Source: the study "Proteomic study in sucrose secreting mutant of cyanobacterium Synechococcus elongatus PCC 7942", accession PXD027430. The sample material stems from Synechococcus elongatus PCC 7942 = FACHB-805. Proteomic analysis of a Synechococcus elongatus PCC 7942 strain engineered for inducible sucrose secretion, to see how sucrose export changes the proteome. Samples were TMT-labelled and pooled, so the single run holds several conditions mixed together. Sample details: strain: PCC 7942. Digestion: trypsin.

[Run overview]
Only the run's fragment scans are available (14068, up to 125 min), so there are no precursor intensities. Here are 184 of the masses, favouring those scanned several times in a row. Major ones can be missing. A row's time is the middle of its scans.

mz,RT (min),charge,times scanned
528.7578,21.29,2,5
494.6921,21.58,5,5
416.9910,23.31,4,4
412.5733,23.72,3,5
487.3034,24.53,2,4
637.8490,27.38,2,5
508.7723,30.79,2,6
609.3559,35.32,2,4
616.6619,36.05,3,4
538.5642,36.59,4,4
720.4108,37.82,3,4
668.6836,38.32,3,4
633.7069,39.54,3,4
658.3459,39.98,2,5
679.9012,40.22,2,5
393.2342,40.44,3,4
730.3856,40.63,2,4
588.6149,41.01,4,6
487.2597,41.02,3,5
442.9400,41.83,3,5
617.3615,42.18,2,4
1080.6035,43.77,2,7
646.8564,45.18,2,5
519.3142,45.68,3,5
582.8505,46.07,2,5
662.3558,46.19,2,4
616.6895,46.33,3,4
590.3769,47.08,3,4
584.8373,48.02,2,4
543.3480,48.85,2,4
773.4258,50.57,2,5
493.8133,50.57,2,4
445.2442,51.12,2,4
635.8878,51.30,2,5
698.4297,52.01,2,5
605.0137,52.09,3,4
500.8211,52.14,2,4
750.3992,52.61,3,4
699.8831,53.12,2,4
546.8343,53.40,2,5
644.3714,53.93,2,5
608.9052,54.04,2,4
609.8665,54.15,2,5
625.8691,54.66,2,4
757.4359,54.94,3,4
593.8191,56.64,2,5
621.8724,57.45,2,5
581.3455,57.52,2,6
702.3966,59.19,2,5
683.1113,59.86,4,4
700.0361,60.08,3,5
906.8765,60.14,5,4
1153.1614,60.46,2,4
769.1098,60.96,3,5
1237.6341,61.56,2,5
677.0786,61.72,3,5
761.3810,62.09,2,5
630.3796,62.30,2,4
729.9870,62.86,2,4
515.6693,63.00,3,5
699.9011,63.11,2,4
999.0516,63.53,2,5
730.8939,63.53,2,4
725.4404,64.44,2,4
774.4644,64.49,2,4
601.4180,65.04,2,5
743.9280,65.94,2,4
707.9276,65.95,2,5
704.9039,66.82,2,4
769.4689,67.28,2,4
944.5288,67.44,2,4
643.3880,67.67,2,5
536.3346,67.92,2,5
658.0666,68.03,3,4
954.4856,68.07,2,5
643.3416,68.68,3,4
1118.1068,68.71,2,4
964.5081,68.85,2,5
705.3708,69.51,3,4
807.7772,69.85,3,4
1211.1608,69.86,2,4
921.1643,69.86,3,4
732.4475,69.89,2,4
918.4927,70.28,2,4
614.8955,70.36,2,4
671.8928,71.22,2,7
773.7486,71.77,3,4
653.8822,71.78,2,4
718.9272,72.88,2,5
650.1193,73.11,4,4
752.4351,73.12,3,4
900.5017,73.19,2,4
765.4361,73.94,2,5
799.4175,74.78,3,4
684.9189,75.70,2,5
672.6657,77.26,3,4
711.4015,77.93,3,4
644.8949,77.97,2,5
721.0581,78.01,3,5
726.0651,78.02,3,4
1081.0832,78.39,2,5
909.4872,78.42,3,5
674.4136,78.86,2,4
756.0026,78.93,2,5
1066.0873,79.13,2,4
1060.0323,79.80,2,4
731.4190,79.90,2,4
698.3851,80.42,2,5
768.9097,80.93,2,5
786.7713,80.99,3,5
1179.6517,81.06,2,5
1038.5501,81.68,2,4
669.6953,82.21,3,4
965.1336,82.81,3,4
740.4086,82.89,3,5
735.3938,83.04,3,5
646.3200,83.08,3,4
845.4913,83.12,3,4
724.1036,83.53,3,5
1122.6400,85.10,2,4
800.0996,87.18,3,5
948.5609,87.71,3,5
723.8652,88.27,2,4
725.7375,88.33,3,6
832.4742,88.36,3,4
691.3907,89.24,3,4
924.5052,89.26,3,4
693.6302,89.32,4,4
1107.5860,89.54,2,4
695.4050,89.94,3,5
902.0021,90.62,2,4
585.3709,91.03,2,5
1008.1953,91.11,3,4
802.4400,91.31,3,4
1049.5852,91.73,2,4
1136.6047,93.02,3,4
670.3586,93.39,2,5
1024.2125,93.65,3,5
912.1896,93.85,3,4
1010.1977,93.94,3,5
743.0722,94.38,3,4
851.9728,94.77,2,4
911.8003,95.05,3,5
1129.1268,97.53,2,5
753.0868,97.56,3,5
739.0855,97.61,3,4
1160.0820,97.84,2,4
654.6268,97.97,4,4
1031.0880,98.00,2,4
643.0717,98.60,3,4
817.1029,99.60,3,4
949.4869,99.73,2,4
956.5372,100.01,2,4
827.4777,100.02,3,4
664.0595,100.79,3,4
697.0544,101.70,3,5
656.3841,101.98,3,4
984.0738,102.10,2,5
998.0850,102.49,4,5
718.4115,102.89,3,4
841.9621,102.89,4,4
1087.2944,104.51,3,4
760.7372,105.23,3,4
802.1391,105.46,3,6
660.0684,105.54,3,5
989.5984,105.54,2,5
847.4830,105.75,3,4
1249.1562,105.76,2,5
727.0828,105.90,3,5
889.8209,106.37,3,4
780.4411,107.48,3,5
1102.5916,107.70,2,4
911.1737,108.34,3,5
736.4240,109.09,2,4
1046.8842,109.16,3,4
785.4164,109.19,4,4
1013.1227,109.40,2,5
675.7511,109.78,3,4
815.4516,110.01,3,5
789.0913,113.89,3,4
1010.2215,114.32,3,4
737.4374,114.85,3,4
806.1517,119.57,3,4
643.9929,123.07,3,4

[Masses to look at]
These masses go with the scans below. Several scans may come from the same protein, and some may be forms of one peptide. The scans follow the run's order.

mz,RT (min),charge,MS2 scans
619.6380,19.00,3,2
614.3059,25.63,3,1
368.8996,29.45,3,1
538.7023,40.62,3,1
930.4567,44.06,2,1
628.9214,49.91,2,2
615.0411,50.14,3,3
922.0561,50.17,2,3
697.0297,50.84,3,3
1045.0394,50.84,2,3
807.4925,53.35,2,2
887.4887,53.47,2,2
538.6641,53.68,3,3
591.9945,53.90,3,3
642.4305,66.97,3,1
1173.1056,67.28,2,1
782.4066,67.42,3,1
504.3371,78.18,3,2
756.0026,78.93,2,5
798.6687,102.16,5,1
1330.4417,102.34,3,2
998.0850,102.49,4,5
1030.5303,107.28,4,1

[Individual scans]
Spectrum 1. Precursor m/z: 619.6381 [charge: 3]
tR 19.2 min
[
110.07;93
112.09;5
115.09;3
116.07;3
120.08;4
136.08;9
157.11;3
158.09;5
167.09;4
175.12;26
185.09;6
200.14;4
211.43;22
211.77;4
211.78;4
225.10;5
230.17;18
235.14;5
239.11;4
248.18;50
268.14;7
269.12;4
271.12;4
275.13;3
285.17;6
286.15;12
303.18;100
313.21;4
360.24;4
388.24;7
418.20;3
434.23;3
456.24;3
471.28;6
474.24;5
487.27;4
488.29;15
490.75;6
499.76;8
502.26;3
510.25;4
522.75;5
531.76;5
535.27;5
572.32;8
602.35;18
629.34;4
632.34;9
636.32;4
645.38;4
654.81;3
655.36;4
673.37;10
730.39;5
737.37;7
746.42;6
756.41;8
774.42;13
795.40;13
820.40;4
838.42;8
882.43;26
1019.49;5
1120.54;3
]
Peak annotations: 175.12 -> y1 +R, 303.18 -> y2 +Q, 418.20 -> y3 +D, 632.34 -> y5 +TL, 795.40 -> y6 +Y, 882.43 -> y7 +S, 1019.49 -> y8 +H, 510.25 -> y8 2+, 1120.54 -> y9 +T, 388.24 -> b2 +(+229.16)-GT, 535.27 -> b3 +M(+15.99), 636.32 -> b4 +T, 737.37 -> b5 +T, 838.42 -> b6 +T, 531.76 -> b8 2+ +HS, 157.11 -> y1-H2O, 158.09 -> y1-NH3, 285.17 -> y2-H2O, 286.15 -> y2-NH3, 471.28 -> b3-CH4SO, 572.32 -> b4-CH4SO, 673.37 -> b5-CH4SO, 774.42 -> b6-CH4SO, 820.40 -> b6-H2O, 522.75 -> b8-H2O 2+, 654.81 -> b10-H2O 2+, 360.24 -> a2, 225.10 -> int. HS, 239.11 -> int. TH, 110.07 -> immonium H, 112.09 -> immonium R-NH3, 136.08 -> immonium Y, 230.17 -> tag ion
Candidate sequences:
* (+229.16)-GTM(+15.99)TTTHSYTLDQR	99%

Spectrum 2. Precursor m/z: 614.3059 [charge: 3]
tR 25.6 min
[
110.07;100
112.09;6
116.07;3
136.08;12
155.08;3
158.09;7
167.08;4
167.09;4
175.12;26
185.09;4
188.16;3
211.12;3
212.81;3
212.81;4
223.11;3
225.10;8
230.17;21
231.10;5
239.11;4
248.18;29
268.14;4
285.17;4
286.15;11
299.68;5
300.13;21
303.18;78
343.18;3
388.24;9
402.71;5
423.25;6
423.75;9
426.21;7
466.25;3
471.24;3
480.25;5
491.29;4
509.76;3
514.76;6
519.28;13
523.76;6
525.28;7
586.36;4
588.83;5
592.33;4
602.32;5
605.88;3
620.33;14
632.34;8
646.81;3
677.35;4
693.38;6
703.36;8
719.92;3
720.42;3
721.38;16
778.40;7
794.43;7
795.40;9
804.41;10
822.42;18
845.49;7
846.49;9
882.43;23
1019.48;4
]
Compared with scan 1, this peptide measures about 16.00 Da lighter. Recurring here: that scan's b2, y1, y2, y5, y6, y7 and y8. Moved by the same mass, divided by the ion's charge: that scan's b3 to 519.28, b4 to 620.33, b5 to 721.38, b6 to 822.42, b8 2+ to 523.76.
Peak annotations: 175.12 -> y1 +R, 303.18 -> y2 +Q, 632.34 -> y5 +TLD, 795.40 -> y6 +Y, 882.43 -> y7 +S, 1019.48 -> y8 +H, 388.24 -> b2 +(+229.16)-GT, 519.28 -> b3 +M, 620.33 -> b4 +T, 721.38 -> b5 +T, 822.42 -> b6 +T, 480.25 -> b7 2+ +H, 523.76 -> b8 2+ +S, 158.09 -> y1-NH3, 285.17 -> y2-H2O, 286.15 -> y2-NH3, 602.32 -> b4-H2O, 703.36 -> b5-H2O, 804.41 -> b6-H2O, 471.24 -> b7-H2O 2+, 514.76 -> b8-H2O 2+, 646.81 -> b10-H2O 2+, 491.29 -> a3, 592.33 -> a4, 693.38 -> a5, 794.43 -> a6, 211.12 -> int. TH-CO, 225.10 -> int. HS, 239.11 -> int. TH, 110.07 -> immonium H, 112.09 -> immonium R-NH3, 136.08 -> immonium Y, 230.17 -> tag ion
Candidate sequences:
* (+229.16)-GTMTTTHSYTLDQR	99%

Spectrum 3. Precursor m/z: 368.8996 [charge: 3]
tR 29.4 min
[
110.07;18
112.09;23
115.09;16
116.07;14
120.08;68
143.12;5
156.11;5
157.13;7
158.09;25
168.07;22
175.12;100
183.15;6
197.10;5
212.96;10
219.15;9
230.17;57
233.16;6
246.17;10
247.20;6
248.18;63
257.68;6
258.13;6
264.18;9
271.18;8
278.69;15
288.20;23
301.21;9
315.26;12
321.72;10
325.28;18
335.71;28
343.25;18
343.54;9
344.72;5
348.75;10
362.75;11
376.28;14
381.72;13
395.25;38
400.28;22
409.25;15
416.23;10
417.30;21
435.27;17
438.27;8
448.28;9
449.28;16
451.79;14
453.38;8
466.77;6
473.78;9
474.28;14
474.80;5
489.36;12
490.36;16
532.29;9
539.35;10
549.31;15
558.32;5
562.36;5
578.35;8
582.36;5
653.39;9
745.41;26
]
Peak annotations: 175.12 -> y1 +R, 288.20 -> y2 +L, 435.27 -> y3 +F, 549.31 -> y4 +N, 381.72 -> y6 2+ +GR, 343.25 -> b1 +(+229.16)-I, 400.28 -> b2 +G, 278.69 -> b3 2+ +R, 335.71 -> b4 2+ +N, 409.25 -> b5 2+ +F, 158.09 -> y1-NH3, 271.18 -> y2-NH3, 532.29 -> y4-NH3, 745.41 -> y6-NH3, 539.35 -> b3-NH3, 653.39 -> b4-NH3, 315.26 -> a1, 112.09 -> immonium R-NH3, 120.08 -> immonium F, 230.17 -> tag ion
Candidate sequences:
* (+229.16)-IGRNFLR	99%

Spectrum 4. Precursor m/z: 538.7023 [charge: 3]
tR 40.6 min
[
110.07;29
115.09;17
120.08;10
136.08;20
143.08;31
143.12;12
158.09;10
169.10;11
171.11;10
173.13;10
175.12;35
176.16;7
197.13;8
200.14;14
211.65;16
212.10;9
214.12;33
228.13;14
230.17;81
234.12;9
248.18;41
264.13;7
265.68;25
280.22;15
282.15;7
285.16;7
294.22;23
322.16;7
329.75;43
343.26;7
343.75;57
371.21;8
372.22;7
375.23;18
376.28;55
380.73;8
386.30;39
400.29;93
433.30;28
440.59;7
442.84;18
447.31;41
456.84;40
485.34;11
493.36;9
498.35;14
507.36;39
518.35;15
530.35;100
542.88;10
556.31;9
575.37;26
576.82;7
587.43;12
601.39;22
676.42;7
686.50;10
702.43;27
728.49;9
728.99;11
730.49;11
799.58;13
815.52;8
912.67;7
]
Peak annotations: 376.28 -> y1 +K(+229.16), 433.30 -> y2 +G, 530.35 -> y3 +P, 265.68 -> y3 2+, 601.39 -> y4 +A, 702.43 -> y5 +T, 815.52 -> y6 +I, 587.43 -> b1 +(+229.16)-K(+229.16), 294.22 -> b1 2+, 686.50 -> b2 +V, 343.75 -> b2 2+, 799.58 -> b3 +L, 400.29 -> b3 2+, 912.67 -> b4 +I, 456.84 -> b4 2+, 507.36 -> b5 2+ +T, 542.88 -> b6 2+ +A, 498.35 -> b5-H2O 2+, 169.10 -> int. AP, 230.17 -> tag ion
Candidate sequences:
* (+229.16)-K(+229.16)VLITAPGK(+229.16)	99%

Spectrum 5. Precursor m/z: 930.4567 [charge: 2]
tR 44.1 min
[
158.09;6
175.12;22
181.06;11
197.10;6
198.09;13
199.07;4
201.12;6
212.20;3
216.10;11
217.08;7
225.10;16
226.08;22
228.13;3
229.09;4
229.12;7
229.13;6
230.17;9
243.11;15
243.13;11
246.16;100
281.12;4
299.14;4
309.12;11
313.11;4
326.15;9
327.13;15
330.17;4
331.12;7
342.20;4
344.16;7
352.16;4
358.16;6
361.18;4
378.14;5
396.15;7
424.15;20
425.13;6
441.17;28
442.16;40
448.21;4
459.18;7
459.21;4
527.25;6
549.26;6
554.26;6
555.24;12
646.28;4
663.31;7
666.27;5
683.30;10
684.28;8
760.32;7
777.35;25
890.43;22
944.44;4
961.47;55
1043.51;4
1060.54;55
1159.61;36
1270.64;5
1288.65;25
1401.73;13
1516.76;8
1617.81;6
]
Peak annotations: 175.12 -> y1 +R, 246.16 -> y2 +A, 361.18 -> y3 +D, 448.21 -> y4 +S, 549.26 -> y5 +T, 663.31 -> y6 +N, 777.35 -> y7 +N, 890.43 -> y8 +I, 961.47 -> y9 +A, 1060.54 -> y10 +V, 1159.61 -> y11 +V, 1288.65 -> y12 +E, 1401.73 -> y13 +L, 1516.76 -> y14 +D, 1617.81 -> y15 +T, 243.11 -> b2 +QN, 344.16 -> b3 +T, 459.18 -> b4 +D, 158.09 -> y1-NH3, 229.13 -> y2-NH3, 646.28 -> y6-NH3, 760.32 -> y7-NH3, 944.44 -> y9-NH3, 1043.51 -> y10-NH3, 1270.64 -> y12-H2O, 225.10 -> b2-H2O, 226.08 -> b2-NH3, 326.15 -> b3-H2O, 327.13 -> b3-NH3, 441.17 -> b4-H2O, 442.16 -> b4-NH3, 554.26 -> b5-H2O, 555.24 -> b5-NH3, 683.30 -> b6-H2O, 684.28 -> b6-NH3, 198.09 -> int. NT-H2O, 199.07 -> int. TD-H2O, 201.12 -> int. DL-CO, 216.10 -> int. NT, 217.08 -> int. TD, 228.13 -> int. IN, 229.09 -> int. NN, 229.12 -> int. DL, 243.13 -> int. LE, 313.11 -> int. NTD-H2O, 330.17 -> int. TDL, 331.12 -> int. NTD, 342.20 -> int. LEV, 358.16 -> int. DLE, 459.21 -> int. TDLE
Candidate sequences:
* QNTDLEVVAINNTSDAR	99%

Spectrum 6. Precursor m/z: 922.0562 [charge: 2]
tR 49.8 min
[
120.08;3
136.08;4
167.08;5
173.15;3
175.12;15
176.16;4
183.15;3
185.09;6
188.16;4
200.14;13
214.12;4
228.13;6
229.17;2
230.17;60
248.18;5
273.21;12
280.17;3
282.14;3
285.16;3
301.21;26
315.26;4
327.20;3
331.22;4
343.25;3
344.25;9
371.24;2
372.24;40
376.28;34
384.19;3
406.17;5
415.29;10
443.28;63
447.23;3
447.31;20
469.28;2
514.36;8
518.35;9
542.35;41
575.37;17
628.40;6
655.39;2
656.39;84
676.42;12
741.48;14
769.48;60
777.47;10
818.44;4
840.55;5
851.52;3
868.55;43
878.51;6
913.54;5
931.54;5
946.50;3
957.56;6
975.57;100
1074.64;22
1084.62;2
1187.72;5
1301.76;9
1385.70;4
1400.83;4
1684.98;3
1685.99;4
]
Peak annotations: 376.28 -> y1 +K(+229.16), 447.31 -> y2 +A, 518.35 -> y3 +A, 575.37 -> y4 +G, 676.42 -> y5 +T, 777.47 -> y6 +T, 878.51 -> y7 +T, 975.57 -> y8 +P, 1074.64 -> y9 +V, 1187.72 -> y10 +I, 1301.76 -> y11 +N, 1400.83 -> y12 +V, 301.21 -> b1 +(+229.16)-A, 372.24 -> b2 +A, 443.28 -> b3 +A, 542.35 -> b4 +V, 656.39 -> b5 +N, 769.48 -> b6 +I, 868.55 -> b7 +V, 957.56 -> y8-H2O, 851.52 -> b7-NH3, 273.21 -> a1, 344.25 -> a2, 415.29 -> a3, 514.36 -> a4, 628.40 -> a5, 741.48 -> a6, 840.55 -> a7, 913.54 -> p-NH3 2+, 200.14 -> int. NI-CO, 214.12 -> int. VN, 228.13 -> int. NI, 285.16 -> int. AVN, 327.20 -> int. VNI, 230.17 -> tag ion
Candidate sequences:
* (+229.16)-AAAVNIVPTTTGAAK(+229.16)	99%

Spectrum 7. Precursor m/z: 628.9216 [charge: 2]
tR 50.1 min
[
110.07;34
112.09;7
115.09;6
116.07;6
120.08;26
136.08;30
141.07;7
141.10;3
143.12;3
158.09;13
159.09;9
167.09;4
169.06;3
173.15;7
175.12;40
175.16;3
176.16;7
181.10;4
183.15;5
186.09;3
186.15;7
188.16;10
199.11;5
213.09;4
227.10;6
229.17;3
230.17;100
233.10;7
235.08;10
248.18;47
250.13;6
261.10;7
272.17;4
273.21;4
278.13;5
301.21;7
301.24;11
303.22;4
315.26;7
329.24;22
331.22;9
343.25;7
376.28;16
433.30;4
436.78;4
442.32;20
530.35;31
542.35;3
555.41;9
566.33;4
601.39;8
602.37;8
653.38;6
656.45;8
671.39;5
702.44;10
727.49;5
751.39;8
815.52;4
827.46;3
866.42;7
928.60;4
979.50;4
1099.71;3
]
Relative to scan 4, the neutral mass is about 357.26 Da lighter. Shared peaks include scan 4's y1, y2, y3, y4, y5 and y6. Moved by the same mass: that scan's b2 to 329.24 (b1 here), b3 to 442.32 (b2 here), b4 to 555.41 (b3 here).
Peak annotations: 376.28 -> y1 +K(+229.16), 433.30 -> y2 +G, 530.35 -> y3 +P, 601.39 -> y4 +A, 702.44 -> y5 +T, 815.52 -> y6 +I, 928.60 -> y7 +L, 329.24 -> b1 +(+229.16)-V, 442.32 -> b2 +L, 555.41 -> b3 +I, 656.45 -> b4 +T, 727.49 -> b5 +A, 301.24 -> a1, 230.17 -> tag ion
Candidate sequences:
* (+229.16)-VLITAPGK(+229.16)	99%

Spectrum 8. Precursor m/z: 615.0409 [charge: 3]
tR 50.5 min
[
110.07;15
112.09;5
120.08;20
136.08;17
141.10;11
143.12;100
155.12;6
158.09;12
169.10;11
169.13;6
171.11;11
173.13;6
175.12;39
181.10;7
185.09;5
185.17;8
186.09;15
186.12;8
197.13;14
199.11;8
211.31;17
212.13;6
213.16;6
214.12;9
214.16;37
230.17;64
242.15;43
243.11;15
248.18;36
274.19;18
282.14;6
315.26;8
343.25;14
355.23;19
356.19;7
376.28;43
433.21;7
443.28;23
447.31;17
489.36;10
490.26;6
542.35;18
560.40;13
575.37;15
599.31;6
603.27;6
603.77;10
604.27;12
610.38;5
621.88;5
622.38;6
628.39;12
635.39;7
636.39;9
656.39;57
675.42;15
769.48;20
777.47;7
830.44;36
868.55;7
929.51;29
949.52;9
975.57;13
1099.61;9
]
Same neutral mass as scan 6, at another charge. The peaks in common include scan 6's b5, b6, b7, y1, y2, y4, y6 and y8.
Peak annotations: 376.28 -> y1 +K(+229.16), 447.31 -> y2 +A, 575.37 -> y4 +GA, 777.47 -> y6 +TT, 975.57 -> y8 +PT, 443.28 -> b3 +(+229.16)-AAA, 542.35 -> b4 +V, 656.39 -> b5 +N, 769.48 -> b6 +I, 868.55 -> b7 +V, 242.15 -> int. AAV, 356.19 -> int. AAVN, 230.17 -> tag ion
Candidate sequences:
* (+229.16)-AAAVNIVPTTTGAAK(+229.16)	99%

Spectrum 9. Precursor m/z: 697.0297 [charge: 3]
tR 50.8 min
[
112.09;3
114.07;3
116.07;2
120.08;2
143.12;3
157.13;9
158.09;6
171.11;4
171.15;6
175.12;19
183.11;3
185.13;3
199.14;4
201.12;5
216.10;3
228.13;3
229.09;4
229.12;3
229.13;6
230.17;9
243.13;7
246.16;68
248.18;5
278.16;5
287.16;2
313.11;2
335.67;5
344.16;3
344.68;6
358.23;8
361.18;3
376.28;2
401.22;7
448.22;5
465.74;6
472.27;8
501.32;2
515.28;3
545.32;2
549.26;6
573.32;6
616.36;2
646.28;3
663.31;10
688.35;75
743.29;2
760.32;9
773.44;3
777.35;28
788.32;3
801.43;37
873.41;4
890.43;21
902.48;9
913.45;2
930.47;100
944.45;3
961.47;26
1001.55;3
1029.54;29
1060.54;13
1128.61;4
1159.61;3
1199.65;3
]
Against scan 5, the neutral mass is about 229.17 Da heavier. The peaks in common include scan 5's y4, y5, y6, y7, y8, y9, y10 and y11. Shifted by that mass: that scan's b2 to 472.27, b3 to 573.32, b4 to 688.35.
Peak annotations: 175.12 -> y1 +R, 246.16 -> y2 +A, 361.18 -> y3 +D, 448.22 -> y4 +S, 549.26 -> y5 +T, 663.31 -> y6 +N, 777.35 -> y7 +N, 890.43 -> y8 +I, 961.47 -> y9 +A, 1060.54 -> y10 +V, 1159.61 -> y11 +V, 358.23 -> b1 +(+229.16)-Q, 472.27 -> b2 +N, 573.32 -> b3 +T, 688.35 -> b4 +D, 801.43 -> b5 +L, 930.47 -> b6 +E, 1029.54 -> b7 +V, 1128.61 -> b8 +V, 1199.65 -> b9 +A, 158.09 -> y1-NH3, 229.13 -> y2-NH3, 344.16 -> y3-NH3, 216.10 -> y4-NH3 2+, 646.28 -> y6-NH3, 760.32 -> y7-NH3, 873.41 -> y8-NH3, 944.45 -> y9-NH3, 913.45 -> b6-NH3, 545.32 -> a3, 773.44 -> a5, 902.48 -> a6, 1001.55 -> a7, 143.12 -> int. VA-CO, 157.13 -> int. AI-CO, 171.11 -> int. VA, 171.15 -> int. VV-CO, 185.13 -> int. AI, 199.14 -> int. VV, 201.12 -> int. DL-CO, 228.13 -> int. IN, 229.09 -> int. NN, 229.12 -> int. DL, 243.13 -> int. LE, 112.09 -> immonium R-NH3, 230.17 -> tag ion
Candidate sequences:
* (+229.16)-QNTDLEVVAINNTSDAR	99%

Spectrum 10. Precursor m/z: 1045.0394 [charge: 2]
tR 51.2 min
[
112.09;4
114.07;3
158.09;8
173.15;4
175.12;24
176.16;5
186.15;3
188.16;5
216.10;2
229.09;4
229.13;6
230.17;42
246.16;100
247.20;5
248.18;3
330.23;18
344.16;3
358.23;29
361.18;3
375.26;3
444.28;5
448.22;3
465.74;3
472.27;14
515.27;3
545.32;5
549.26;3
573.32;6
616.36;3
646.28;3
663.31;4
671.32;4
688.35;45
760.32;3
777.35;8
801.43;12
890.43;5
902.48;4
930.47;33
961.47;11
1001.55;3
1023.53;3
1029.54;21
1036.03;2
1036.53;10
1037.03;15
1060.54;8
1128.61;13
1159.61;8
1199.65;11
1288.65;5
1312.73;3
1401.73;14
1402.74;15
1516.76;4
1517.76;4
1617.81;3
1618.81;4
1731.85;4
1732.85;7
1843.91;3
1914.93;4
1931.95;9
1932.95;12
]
Same neutral mass as scan 9, at another charge and at about the same time. Shared peaks include that scan's y4, y5, y6, y7, y8, y9, y10 and y11.
Peak annotations: 175.12 -> y1 +R, 246.16 -> y2 +A, 361.18 -> y3 +D, 448.22 -> y4 +S, 549.26 -> y5 +T, 663.31 -> y6 +N, 777.35 -> y7 +N, 890.43 -> y8 +I, 961.47 -> y9 +A, 1060.54 -> y10 +V, 1159.61 -> y11 +V, 1288.65 -> y12 +E, 1401.73 -> y13 +L, 1516.76 -> y14 +D, 1617.81 -> y15 +T, 1731.85 -> y16 +N, 358.23 -> b1 +(+229.16)-Q, 472.27 -> b2 +N, 573.32 -> b3 +T, 688.35 -> b4 +D, 801.43 -> b5 +L, 930.47 -> b6 +E, 1029.54 -> b7 +V, 1128.61 -> b8 +V, 1199.65 -> b9 +A, 1312.73 -> b10 +I, 1843.91 -> b15, 158.09 -> y1-NH3, 229.13 -> y2-NH3, 344.16 -> y3-NH3, 646.28 -> y6-NH3, 760.32 -> y7-NH3, 671.32 -> b4-NH3, 330.23 -> a1, 444.28 -> a2, 545.32 -> a3, 902.48 -> a6, 1001.55 -> a7, 1036.03 -> p-H2O 2+, 1036.53 -> p-NH3 2+, 216.10 -> int. NT, 229.09 -> int. NN, 112.09 -> immonium R-NH3, 230.17 -> tag ion, 1037.03 -> p-NH3 2+ isotope, 1402.74 -> y13 isotope, 1517.76 -> y14 isotope, 1618.81 -> y15 isotope, 1732.85 -> y16 isotope
Candidate sequences:
* (+229.16)-QNTDLEVVAINNTSDAR	99%

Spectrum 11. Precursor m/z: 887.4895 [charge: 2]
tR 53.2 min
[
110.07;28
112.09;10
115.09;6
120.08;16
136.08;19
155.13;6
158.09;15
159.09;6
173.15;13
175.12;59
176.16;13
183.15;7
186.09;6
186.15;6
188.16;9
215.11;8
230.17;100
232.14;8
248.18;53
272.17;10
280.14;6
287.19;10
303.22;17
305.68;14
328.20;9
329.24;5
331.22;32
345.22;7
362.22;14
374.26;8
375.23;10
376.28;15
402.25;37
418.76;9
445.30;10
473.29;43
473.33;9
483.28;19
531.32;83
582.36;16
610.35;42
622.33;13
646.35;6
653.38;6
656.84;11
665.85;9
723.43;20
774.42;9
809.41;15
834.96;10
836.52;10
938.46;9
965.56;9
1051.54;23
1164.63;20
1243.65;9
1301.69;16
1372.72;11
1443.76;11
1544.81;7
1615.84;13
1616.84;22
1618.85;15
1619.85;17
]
Peak annotations: 175.12 -> y1 +R, 232.14 -> y2 +G, 345.22 -> y3 +L, 531.32 -> y5 +SV, 646.35 -> y6 +D, 809.41 -> y7 +Y, 938.46 -> y8 +E, 1051.54 -> y9 +L, 1164.63 -> y10 +L, 1301.69 -> y11 +H, 1372.72 -> y12 +A, 1443.76 -> y13 +A, 331.22 -> b1 +(+229.16)-T, 402.25 -> b2 +A, 473.29 -> b3 +A, 610.35 -> b4 +H, 723.43 -> b5 +L, 836.52 -> b6 +L, 965.56 -> b7 +E, 483.28 -> b7 2+, 1243.65 -> b9 +YD, 622.33 -> b9 2+, 665.85 -> b10 2+ +S, 158.09 -> y1-NH3, 215.11 -> y2-NH3, 328.20 -> y3-NH3, 656.84 -> b10-H2O 2+, 303.22 -> a1, 374.26 -> a2, 445.30 -> a3, 582.36 -> a4, 280.14 -> int. AAH, 110.07 -> immonium H, 112.09 -> immonium R-NH3, 136.08 -> immonium Y, 230.17 -> tag ion
Candidate sequences:
* (+229.16)-TAAHLLEYDSVLGR	99%

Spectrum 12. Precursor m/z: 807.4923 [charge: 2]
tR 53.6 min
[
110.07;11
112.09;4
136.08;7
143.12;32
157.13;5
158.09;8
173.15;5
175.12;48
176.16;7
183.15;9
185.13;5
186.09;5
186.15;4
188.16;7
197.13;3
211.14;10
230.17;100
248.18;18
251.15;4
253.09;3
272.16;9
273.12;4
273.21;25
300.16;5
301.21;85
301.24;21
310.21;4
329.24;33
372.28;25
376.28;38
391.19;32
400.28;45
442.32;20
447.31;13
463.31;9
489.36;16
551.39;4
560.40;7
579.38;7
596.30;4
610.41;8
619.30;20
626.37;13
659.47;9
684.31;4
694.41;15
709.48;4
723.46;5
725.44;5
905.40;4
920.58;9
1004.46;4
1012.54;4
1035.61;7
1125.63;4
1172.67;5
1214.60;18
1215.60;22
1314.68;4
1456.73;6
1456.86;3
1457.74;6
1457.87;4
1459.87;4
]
Peak annotations: 376.28 -> y1 +K(+229.16), 489.36 -> y2 +I, 659.47 -> y4 +GI, 920.58 -> y6 +NF, 1035.61 -> y7 +D, 1172.67 -> y8 +H, 329.24 -> b1 +(+229.16)-V, 442.32 -> b2 +L, 579.38 -> b3 +H, 694.41 -> b4 +D, 1012.54 -> b7 +NFG, 1125.63 -> b8 +I, 301.24 -> a1, 551.39 -> a3, 110.07 -> immonium H, 230.17 -> tag ion
Candidate sequences:
* (+229.16)-VLHDNFGIIK(+229.16)	99%
Probably co-isolated: (+229.16)-AVPLVGNDIDTDR [z=2] - 175.12 -> y1, 391.19 -> y3, 400.28 -> b2, 610.41 -> b4, 619.30 -> y5, 709.48 -> b5, 905.40 -> y8, 1004.46 -> y9, 1214.60 -> y11

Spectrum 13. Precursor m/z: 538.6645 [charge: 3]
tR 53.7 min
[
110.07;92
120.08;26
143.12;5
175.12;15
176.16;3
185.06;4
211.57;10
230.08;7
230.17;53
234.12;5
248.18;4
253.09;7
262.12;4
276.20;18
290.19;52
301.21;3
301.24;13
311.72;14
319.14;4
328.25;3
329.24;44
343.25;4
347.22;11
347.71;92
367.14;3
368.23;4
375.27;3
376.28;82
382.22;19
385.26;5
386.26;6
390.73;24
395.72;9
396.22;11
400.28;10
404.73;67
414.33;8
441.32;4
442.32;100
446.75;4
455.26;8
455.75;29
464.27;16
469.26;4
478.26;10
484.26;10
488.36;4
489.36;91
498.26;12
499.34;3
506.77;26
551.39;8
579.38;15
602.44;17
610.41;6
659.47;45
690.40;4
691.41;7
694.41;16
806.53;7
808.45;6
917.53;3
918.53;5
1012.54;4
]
Same neutral mass as scan 12, in a different charge state and at about the same time. The peaks in common include that scan's b1, b2, b3, b4, b7, y1, y2 and y4.
Peak annotations: 376.28 -> y1 +K(+229.16), 489.36 -> y2 +I, 602.44 -> y3 +I, 659.47 -> y4 +G, 806.53 -> y5 +F, 329.24 -> b1 +(+229.16)-V, 442.32 -> b2 +L, 579.38 -> b3 +H, 290.19 -> b3 2+, 694.41 -> b4 +D, 347.71 -> b4 2+, 808.45 -> b5 +N, 404.73 -> b5 2+, 478.26 -> b6 2+ +F, 1012.54 -> b7 +G, 506.77 -> b7 2+, 395.72 -> b5-H2O 2+, 396.22 -> b5-NH3 2+, 469.26 -> b6-H2O 2+, 498.26 -> b7-NH3 2+, 301.24 -> a1, 414.33 -> a2, 551.39 -> a3, 230.08 -> int. DN, 234.12 -> int. NF-CO, 253.09 -> int. HD, 262.12 -> int. NF, 319.14 -> int. NFG, 367.14 -> int. HDN, 110.07 -> immonium H, 120.08 -> immonium F, 230.17 -> tag ion
Candidate sequences:
* (+229.16)-VLHDNFGIIK(+229.16)	99%

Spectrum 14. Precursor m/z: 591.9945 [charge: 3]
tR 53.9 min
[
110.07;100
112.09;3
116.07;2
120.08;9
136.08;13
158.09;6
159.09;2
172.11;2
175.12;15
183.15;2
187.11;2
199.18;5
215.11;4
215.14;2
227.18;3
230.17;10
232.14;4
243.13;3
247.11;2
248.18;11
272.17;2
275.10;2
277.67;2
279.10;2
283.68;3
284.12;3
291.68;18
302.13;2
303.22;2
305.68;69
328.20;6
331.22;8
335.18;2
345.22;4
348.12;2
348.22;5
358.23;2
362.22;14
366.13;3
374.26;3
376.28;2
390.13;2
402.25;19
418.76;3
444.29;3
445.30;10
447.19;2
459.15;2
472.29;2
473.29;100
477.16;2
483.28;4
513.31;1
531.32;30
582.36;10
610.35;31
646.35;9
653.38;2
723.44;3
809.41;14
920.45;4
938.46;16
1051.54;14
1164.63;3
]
The same neutral mass as scan 11, in a different charge state. The peaks in common include that scan's y2, y3, y5, y6, y7, y8, y9 and y10.
Peak annotations: 175.12 -> y1 +R, 232.14 -> y2 +G, 345.22 -> y3 +L, 444.29 -> y4 +V, 531.32 -> y5 +S, 646.35 -> y6 +D, 809.41 -> y7 +Y, 938.46 -> y8 +E, 1051.54 -> y9 +L, 1164.63 -> y10 +L, 331.22 -> b1 +(+229.16)-T, 402.25 -> b2 +A, 473.29 -> b3 +A, 610.35 -> b4 +H, 305.68 -> b4 2+, 723.44 -> b5 +L, 362.22 -> b5 2+, 418.76 -> b6 2+ +L, 483.28 -> b7 2+ +E, 158.09 -> y1-NH3, 215.11 -> y2-NH3, 328.20 -> y3-NH3, 513.31 -> y5-H2O, 920.45 -> y8-H2O, 303.22 -> a1, 374.26 -> a2, 445.30 -> a3, 582.36 -> a4, 187.11 -> int. SV, 199.18 -> int. LL-CO, 215.14 -> int. LE-CO, 227.18 -> int. LL, 243.13 -> int. LE, 279.10 -> int. YD, 284.12 -> int. DSV-H2O, 302.13 -> int. DSV, 348.12 -> int. YDS-H2O, 366.13 -> int. YDS, 110.07 -> immonium H, 112.09 -> immonium R-NH3, 136.08 -> immonium Y, 230.17 -> tag ion
Candidate sequences:
* (+229.16)-TAAHLLEYDSVLGR	99%

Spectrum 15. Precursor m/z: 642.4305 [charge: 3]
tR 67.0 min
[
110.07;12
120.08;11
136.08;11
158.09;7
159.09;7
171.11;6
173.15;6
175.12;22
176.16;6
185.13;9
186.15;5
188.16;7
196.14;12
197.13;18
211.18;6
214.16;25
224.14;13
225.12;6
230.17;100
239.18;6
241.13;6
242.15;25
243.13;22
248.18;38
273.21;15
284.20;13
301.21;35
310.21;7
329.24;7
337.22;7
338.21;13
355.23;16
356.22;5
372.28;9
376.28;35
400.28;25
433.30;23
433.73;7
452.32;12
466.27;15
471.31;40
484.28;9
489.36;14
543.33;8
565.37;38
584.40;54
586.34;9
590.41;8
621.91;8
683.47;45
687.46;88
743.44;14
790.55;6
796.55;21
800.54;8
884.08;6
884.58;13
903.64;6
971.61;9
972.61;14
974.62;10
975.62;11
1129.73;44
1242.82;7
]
Peak annotations: 376.28 -> y1 +K(+229.16), 433.30 -> y2 +G, 790.55 -> y3 +K(+229.16), 903.64 -> y4 +L, 452.32 -> y4 2+, 1129.73 -> y6 +PE, 565.37 -> y6 2+, 1242.82 -> y7 +I, 621.91 -> y7 2+, 301.21 -> b1 +(+229.16)-A, 400.28 -> b2 +V, 471.31 -> b3 +A, 584.40 -> b4 +L, 683.47 -> b5 +V, 796.55 -> b6 +I, 273.21 -> a1, 372.28 -> a2, 284.20 -> int. VAL, 310.21 -> int. VIP, 230.17 -> tag ion
Candidate sequences:
* (+229.16)-AVALVIPELK(+229.16)GK(+229.16)	99%

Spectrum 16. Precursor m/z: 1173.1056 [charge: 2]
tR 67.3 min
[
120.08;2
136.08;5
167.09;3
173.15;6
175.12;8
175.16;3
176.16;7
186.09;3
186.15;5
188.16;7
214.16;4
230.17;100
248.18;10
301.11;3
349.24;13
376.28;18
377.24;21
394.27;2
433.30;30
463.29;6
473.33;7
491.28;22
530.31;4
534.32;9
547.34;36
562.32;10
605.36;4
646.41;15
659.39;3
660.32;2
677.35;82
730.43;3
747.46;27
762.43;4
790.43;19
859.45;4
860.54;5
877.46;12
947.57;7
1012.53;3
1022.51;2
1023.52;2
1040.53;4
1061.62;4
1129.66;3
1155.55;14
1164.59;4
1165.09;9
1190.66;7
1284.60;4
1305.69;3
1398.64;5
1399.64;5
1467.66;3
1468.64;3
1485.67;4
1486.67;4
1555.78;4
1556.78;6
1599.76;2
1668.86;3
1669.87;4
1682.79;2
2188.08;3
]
Peak annotations: 376.28 -> y1 +K(+229.16), 433.30 -> y2 +G, 547.34 -> y3 +N, 646.41 -> y4 +V, 747.46 -> y5 +T, 860.54 -> y6 +I, 947.57 -> y7 +S, 1061.62 -> y8 +N, 1190.66 -> y9 +E, 1305.69 -> y10 +D, 1555.78 -> y12 +SY, 1668.86 -> y13 +I, 377.24 -> b1 +(+229.16)-F, 491.28 -> b2 +N, 562.32 -> b3 +A, 677.35 -> b4 +D, 790.43 -> b5 +I, 877.46 -> b6 +S, 1040.53 -> b7 +Y, 1155.55 -> b8 +D, 1284.60 -> b9 +E, 1398.64 -> b10 +N, 1485.67 -> b11 +S, 530.31 -> y3-NH3, 730.43 -> y5-NH3, 660.32 -> b4-NH3, 859.45 -> b6-H2O, 1022.51 -> b7-H2O, 1467.66 -> b11-H2O, 1468.64 -> b11-NH3, 1682.79 -> b13-NH3, 349.24 -> a1, 463.29 -> a2, 534.32 -> a3, 762.43 -> a5, 1012.53 -> a7, 1164.59 -> p-NH3 2+, 186.09 -> int. NA, 301.11 -> int. NAD, 120.08 -> immonium F, 136.08 -> immonium Y, 230.17 -> tag ion, 1023.52 -> b7-H2O isotope, 1165.09 -> p-NH3 2+ isotope, 1399.64 -> b10 isotope, 1486.67 -> b11 isotope, 1556.78 -> y12 isotope, 1669.87 -> y13 isotope
Candidate sequences:
* (+229.16)-FNADISYDENSITVNGK(+229.16)	99%

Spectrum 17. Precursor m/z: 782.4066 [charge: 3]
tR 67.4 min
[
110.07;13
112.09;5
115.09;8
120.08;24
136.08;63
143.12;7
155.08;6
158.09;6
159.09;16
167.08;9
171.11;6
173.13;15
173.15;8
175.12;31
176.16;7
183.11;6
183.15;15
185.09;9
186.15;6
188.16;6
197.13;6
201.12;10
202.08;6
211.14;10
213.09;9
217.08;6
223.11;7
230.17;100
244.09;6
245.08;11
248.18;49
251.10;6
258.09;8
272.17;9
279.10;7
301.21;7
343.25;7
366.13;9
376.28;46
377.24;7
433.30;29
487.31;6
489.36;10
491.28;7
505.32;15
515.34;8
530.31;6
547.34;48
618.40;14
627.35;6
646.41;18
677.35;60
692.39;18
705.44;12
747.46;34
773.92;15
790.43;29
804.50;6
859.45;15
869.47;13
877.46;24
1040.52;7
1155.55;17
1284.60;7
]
Same neutral mass as scan 16, in a different charge state and at about the same time. The peaks in common include scan 16's b7, b8, b9, y1, y2, y3, y4 and y5.
Peak annotations: 376.28 -> y1 +K(+229.16), 433.30 -> y2 +G, 547.34 -> y3 +N, 646.41 -> y4 +V, 747.46 -> y5 +T, 377.24 -> b1 +(+229.16)-F, 491.28 -> b2 +N, 677.35 -> b4 +AD, 790.43 -> b5 +I, 877.46 -> b6 +S, 1040.52 -> b7 +Y, 1155.55 -> b8 +D, 1284.60 -> b9 +E, 530.31 -> y3-NH3, 859.45 -> b6-H2O, 173.13 -> int. IS-CO, 183.11 -> int. IS-H2O, 201.12 -> int. IS, 202.08 -> int. NS, 217.08 -> int. DE-CO, 223.11 -> int. SY-CO, 244.09 -> int. EN, 245.08 -> int. DE, 251.10 -> int. SY, 279.10 -> int. YD, 366.13 -> int. SYD, 120.08 -> immonium F, 136.08 -> immonium Y, 230.17 -> tag ion
Candidate sequences:
* (+229.16)-FNADISYDENSITVNGK(+229.16)	99%

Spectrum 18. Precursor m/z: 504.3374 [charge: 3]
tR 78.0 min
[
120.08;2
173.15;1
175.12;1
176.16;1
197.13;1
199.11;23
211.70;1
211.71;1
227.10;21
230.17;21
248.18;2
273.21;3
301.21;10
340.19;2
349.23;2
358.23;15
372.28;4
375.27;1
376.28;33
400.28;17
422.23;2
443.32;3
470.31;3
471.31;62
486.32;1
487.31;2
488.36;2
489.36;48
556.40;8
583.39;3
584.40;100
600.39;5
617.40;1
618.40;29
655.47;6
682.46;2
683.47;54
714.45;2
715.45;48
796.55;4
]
Relative to scan 15, this peptide measures about 414.28 Da lighter. Recurring here: that scan's b1, b2, b3, b4, b5, b6 and y1. Moved by the same mass, divided by the ion's charge: scan 15's y4 to 489.36 (y2 here), y6 to 715.45 (y4 here), y6 2+ to 358.23 (y4 2+ here).
Peak annotations: 376.28 -> y1 +K(+229.16), 489.36 -> y2 +L, 618.40 -> y3 +E, 715.45 -> y4 +P, 358.23 -> y4 2+, 301.21 -> b1 +(+229.16)-A, 400.28 -> b2 +V, 471.31 -> b3 +A, 584.40 -> b4 +L, 683.47 -> b5 +V, 796.55 -> b6 +I, 600.39 -> y3-H2O, 349.23 -> y4-H2O 2+, 273.21 -> a1, 372.28 -> a2, 443.32 -> a3, 556.40 -> a4, 655.47 -> a5, 199.11 -> int. PE-CO, 227.10 -> int. PE, 340.19 -> int. IPE, 230.17 -> tag ion
Candidate sequences:
* (+229.16)-AVALVIPELK(+229.16)	99%

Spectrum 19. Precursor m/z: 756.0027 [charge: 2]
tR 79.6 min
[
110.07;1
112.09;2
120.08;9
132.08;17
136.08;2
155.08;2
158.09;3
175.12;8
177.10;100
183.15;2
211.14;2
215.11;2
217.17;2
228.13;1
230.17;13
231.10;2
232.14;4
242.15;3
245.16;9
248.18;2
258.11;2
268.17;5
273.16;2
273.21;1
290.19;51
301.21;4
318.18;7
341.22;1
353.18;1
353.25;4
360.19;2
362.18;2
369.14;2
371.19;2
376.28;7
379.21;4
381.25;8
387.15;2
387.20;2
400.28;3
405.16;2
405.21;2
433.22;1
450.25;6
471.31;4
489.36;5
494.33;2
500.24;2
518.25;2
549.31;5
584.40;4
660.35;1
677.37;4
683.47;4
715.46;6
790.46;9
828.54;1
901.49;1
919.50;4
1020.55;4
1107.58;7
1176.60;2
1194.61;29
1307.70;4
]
The same neutral mass as scan 18, at another charge, but 2 min later. Shared peaks include that scan's b1, b2, b3, b4, b5, y1, y2 and y4.
Peak annotations: 376.28 -> y1 +K(+229.16), 489.36 -> y2 +L, 715.46 -> y4 +PE, 828.54 -> y5 +I, 301.21 -> b1 +(+229.16)-A, 400.28 -> b2 +V, 471.31 -> b3 +A, 584.40 -> b4 +L, 683.47 -> b5 +V, 273.21 -> a1, 230.17 -> tag ion
Candidate sequences:
* (+229.16)-AVALVIPELK(+229.16)	90%

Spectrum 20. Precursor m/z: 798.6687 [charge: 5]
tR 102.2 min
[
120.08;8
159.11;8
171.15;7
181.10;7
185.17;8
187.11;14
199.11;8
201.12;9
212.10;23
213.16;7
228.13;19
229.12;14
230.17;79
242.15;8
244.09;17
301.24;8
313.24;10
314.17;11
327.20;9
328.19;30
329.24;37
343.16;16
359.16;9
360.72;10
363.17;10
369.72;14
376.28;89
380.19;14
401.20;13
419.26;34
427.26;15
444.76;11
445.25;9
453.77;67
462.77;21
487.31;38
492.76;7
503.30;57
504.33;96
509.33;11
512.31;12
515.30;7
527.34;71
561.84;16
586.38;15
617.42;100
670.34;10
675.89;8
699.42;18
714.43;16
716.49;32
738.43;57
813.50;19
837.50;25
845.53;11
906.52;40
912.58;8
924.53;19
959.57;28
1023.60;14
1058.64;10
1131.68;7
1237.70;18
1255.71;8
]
Peak annotations: 376.28 -> y1 +K(+229.16), 504.33 -> y2 +Q, 617.42 -> y3 +L, 716.49 -> y4 +V, 845.53 -> y5 +E, 959.57 -> y6 +N, 1058.64 -> y7 +V, 329.24 -> b1 +(+229.16)-V, 527.34 -> b3 +PT, 738.43 -> b5 +PN, 837.50 -> b6 +V, 924.53 -> b7 +S, 1023.60 -> b8 +V, 1237.70 -> b10 +VD, 1131.68 -> b17 2+, 487.31 -> y2-NH3, 509.33 -> b3-H2O, 906.52 -> b7-H2O, 301.24 -> a1, 159.11 -> int. VS-CO, 181.10 -> int. PT-H2O, 185.17 -> int. LV-CO, 187.11 -> int. VS, 199.11 -> int. PT, 201.12 -> int. DL-CO, 212.10 -> int. PN, 213.16 -> int. LV, 228.13 -> int. VQ, 229.12 -> int. DL, 242.15 -> int. LQ, 244.09 -> int. NE, 314.17 -> int. VVD, 327.20 -> int. VVQ, 328.19 -> int. VDL, 343.16 -> int. VNE, 359.16 -> int. TEQ, 401.20 -> int. SVVD, 427.26 -> int. VVDL, 586.38 -> int. VEK(+229.16), 670.34 -> int. PTITEQ, 714.43 -> int. QVEK(+229.16), 230.17 -> tag ion
Candidate sequences:
* (+229.16)-VPTPNVSVVDLVVQVEK(+229.16)PTITEQVNEVLQK(+229.16)	99%

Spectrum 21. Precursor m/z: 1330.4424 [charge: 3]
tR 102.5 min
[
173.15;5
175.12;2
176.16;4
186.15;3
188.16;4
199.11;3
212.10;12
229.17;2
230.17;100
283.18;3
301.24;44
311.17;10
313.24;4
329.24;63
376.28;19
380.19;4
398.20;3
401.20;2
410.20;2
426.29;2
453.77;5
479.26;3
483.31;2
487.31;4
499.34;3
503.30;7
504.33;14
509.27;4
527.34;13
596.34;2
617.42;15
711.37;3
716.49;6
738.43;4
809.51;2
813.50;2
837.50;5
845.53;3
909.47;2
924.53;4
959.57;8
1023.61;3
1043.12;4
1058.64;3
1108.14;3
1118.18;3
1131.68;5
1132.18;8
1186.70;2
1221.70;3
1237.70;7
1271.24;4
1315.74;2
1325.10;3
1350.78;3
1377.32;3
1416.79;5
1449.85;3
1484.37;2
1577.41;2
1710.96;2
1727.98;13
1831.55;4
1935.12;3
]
The same neutral mass as scan 20, at another charge and at about the same time. Shared peaks include scan 20's b17 2+, y1, y2, y3, y4, y5, y6 and y7.
Peak annotations: 376.28 -> y1 +K(+229.16), 504.33 -> y2 +Q, 617.42 -> y3 +L, 716.49 -> y4 +V, 845.53 -> y5 +E, 959.57 -> y6 +N, 1058.64 -> y7 +V, 1186.70 -> y8 +Q, 1315.74 -> y9 +E, 1416.79 -> y10 +T, 1727.98 -> y13 +PTI, 1043.12 -> y14 2+ +K(+229.16), 329.24 -> b1 +(+229.16)-V, 426.29 -> b2 +P, 527.34 -> b3 +T, 738.43 -> b5 +PN, 837.50 -> b6 +V, 924.53 -> b7 +S, 1023.61 -> b8 +V, 1237.70 -> b10 +VD, 1350.78 -> b11 +L, 1449.85 -> b12 +V, 1131.68 -> b17 2+, 487.31 -> y2-NH3, 1710.96 -> y13-NH3, 301.24 -> a1, 499.34 -> a3, 809.51 -> a6, 199.11 -> int. PT, 212.10 -> int. PN, 311.17 -> int. PNV, 398.20 -> int. PNVS, 401.20 -> int. SVVD, 410.20 -> int. PTPN, 509.27 -> int. PTPNV, 596.34 -> int. PNVSVV, 230.17 -> tag ion, 1132.18 -> b17 2+ isotope
Candidate sequences:
* (+229.16)-VPTPNVSVVDLVVQVEK(+229.16)PTITEQVNEVLQK(+229.16)	99%

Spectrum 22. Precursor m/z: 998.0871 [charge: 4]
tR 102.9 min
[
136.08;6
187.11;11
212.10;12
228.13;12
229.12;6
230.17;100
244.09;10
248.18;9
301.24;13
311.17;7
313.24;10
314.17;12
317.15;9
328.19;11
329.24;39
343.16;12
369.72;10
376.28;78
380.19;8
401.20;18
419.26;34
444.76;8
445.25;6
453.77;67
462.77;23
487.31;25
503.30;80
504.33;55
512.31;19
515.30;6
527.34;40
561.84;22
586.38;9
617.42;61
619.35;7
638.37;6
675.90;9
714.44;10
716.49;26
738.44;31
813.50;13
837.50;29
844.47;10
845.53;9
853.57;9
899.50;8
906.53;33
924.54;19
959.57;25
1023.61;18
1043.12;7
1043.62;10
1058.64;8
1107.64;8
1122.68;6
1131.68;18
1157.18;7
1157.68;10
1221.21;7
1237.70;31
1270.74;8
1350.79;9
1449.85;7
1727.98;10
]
Same neutral mass as scan 20, at another charge. The peaks in common include scan 20's b17 2+, y1, y2, y3, y4, y5, y6 and y7.
Peak annotations: 376.28 -> y1 +K(+229.16), 504.33 -> y2 +Q, 617.42 -> y3 +L, 716.49 -> y4 +V, 845.53 -> y5 +E, 959.57 -> y6 +N, 1058.64 -> y7 +V, 1727.98 -> y13, 1043.12 -> y14 2+ +K(+229.16), 1107.64 -> y15 2+ +E, 1157.18 -> y16 2+ +V, 1221.21 -> y17 2+ +Q, 1270.74 -> y18 2+ +V, 329.24 -> b1 +(+229.16)-V, 527.34 -> b3 +PT, 738.44 -> b5 +PN, 837.50 -> b6 +V, 924.54 -> b7 +S, 1023.61 -> b8 +V, 1122.68 -> b9 +V, 1237.70 -> b10 +D, 1350.79 -> b11 +L, 1449.85 -> b12 +V, 1131.68 -> b17 2+, 487.31 -> y2-NH3, 906.53 -> b7-H2O, 301.24 -> a1, 187.11 -> int. VS, 212.10 -> int. PN, 228.13 -> int. VQ, 229.12 -> int. DL, 244.09 -> int. NE, 311.17 -> int. PNV, 314.17 -> int. VVD, 328.19 -> int. VDL, 343.16 -> int. VNE, 401.20 -> int. SVVD, 586.38 -> int. VEK(+229.16), 714.44 -> int. QVEK(+229.16), 230.17 -> tag ion, 1043.62 -> y14 2+ isotope, 1157.68 -> y16 2+ isotope
Candidate sequences:
* (+229.16)-VPTPNVSVVDLVVQVEK(+229.16)PTITEQVNEVLQK(+229.16)	99%

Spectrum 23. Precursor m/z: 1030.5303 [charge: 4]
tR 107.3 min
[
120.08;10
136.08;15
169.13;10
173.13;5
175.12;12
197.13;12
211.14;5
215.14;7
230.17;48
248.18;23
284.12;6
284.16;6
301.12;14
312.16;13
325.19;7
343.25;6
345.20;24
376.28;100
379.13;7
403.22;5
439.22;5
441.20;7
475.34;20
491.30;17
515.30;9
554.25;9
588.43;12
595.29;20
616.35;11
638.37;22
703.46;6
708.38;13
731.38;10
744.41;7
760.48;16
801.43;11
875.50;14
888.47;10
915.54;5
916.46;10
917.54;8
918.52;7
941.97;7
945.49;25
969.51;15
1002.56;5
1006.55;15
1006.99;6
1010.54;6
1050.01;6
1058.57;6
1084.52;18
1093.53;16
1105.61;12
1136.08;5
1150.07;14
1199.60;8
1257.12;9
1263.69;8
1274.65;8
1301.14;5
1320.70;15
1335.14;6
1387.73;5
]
Peak annotations: 376.28 -> y1 +K(+229.16), 475.34 -> y2 +V, 588.43 -> y3 +L, 703.46 -> y4 +D, 760.48 -> y5 +G, 875.50 -> y6 +D, 1006.55 -> y7 +M, 1105.61 -> y8 +V, 595.29 -> b3 +(+229.16)-YSD, 708.38 -> b4 +L, 918.52 -> b6 +PL, 941.97 -> b15 2+, 1050.01 -> b17 2+ +ES, 1093.53 -> b18 2+ +S, 1150.07 -> b19 2+ +I, 1199.60 -> b20 2+ +V, 1257.12 -> b21 2+ +D, 1084.52 -> b18-H2O 2+, 1335.14 -> b23-H2O 2+, 197.13 -> int. LT-H2O, 211.14 -> int. LP, 215.14 -> int. LT, 120.08 -> immonium F, 136.08 -> immonium Y, 230.17 -> tag ion
Candidate sequences:
* (+229.16)-YSDLPLVSSDFRGTDESSIVDSSLTLVMDGDLVK(+229.16)	99%

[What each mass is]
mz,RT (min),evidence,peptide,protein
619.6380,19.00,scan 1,(+229.16)-GTM(+15.99)TTTHSYTLDQR,gap2
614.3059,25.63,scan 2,(+229.16)-GTMTTTHSYTLDQR,gap2
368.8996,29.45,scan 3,(+229.16)-IGRNFLR,gap2
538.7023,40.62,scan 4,(+229.16)-K(+229.16)VLITAPGK(+229.16),gap2
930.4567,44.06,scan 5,QNTDLEVVAINNTSDAR,gap2
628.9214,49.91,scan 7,(+229.16)-VLITAPGK(+229.16),gap2
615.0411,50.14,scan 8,(+229.16)-AAAVNIVPTTTGAAK(+229.16),gap2
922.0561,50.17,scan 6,(+229.16)-AAAVNIVPTTTGAAK(+229.16),gap2
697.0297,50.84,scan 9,(+229.16)-QNTDLEVVAINNTSDAR,gap2
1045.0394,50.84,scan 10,(+229.16)-QNTDLEVVAINNTSDAR,gap2
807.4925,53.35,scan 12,(+229.16)-VLHDNFGIIK(+229.16),gap2
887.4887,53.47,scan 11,(+229.16)-TAAHLLEYDSVLGR,gap2
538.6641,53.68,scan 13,(+229.16)-VLHDNFGIIK(+229.16),gap2
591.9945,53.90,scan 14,(+229.16)-TAAHLLEYDSVLGR,gap2
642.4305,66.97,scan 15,(+229.16)-AVALVIPELK(+229.16)GK(+229.16),gap2
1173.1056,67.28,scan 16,(+229.16)-FNADISYDENSITVNGK(+229.16),gap2
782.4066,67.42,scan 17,(+229.16)-FNADISYDENSITVNGK(+229.16),gap2
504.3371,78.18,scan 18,(+229.16)-AVALVIPELK(+229.16),gap2
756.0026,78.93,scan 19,(+229.16)-AVALVIPELK(+229.16),gap2
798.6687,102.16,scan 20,(+229.16)-VPTPNVSVVDLVVQVEK(+229.16)PTITEQVNEVLQK(+229.16),gap2
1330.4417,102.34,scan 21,(+229.16)-VPTPNVSVVDLVVQVEK(+229.16)PTITEQVNEVLQK(+229.16),gap2
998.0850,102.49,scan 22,(+229.16)-VPTPNVSVVDLVVQVEK(+229.16)PTITEQVNEVLQK(+229.16),gap2
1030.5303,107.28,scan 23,(+229.16)-YSDLPLVSSDFRGTDESSIVDSSLTLVMDGDLVK(+229.16),gap2

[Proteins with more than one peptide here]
- Scans 1, 2, 3, 4, 5, 6, 7, 8, 9, 10, 11, 12, 13, 14, 15, 16, 17, 18, 19, 20, 21, 22 and 23: 13 peptides of Glyceraldehyde-3-phosphate dehydrogenase (gap2, Q9R6W2). These scans cover residues 13-19, 25-72, 118-126, 166-189, 203-229, 237-266 and 278-311 of its 339 residues.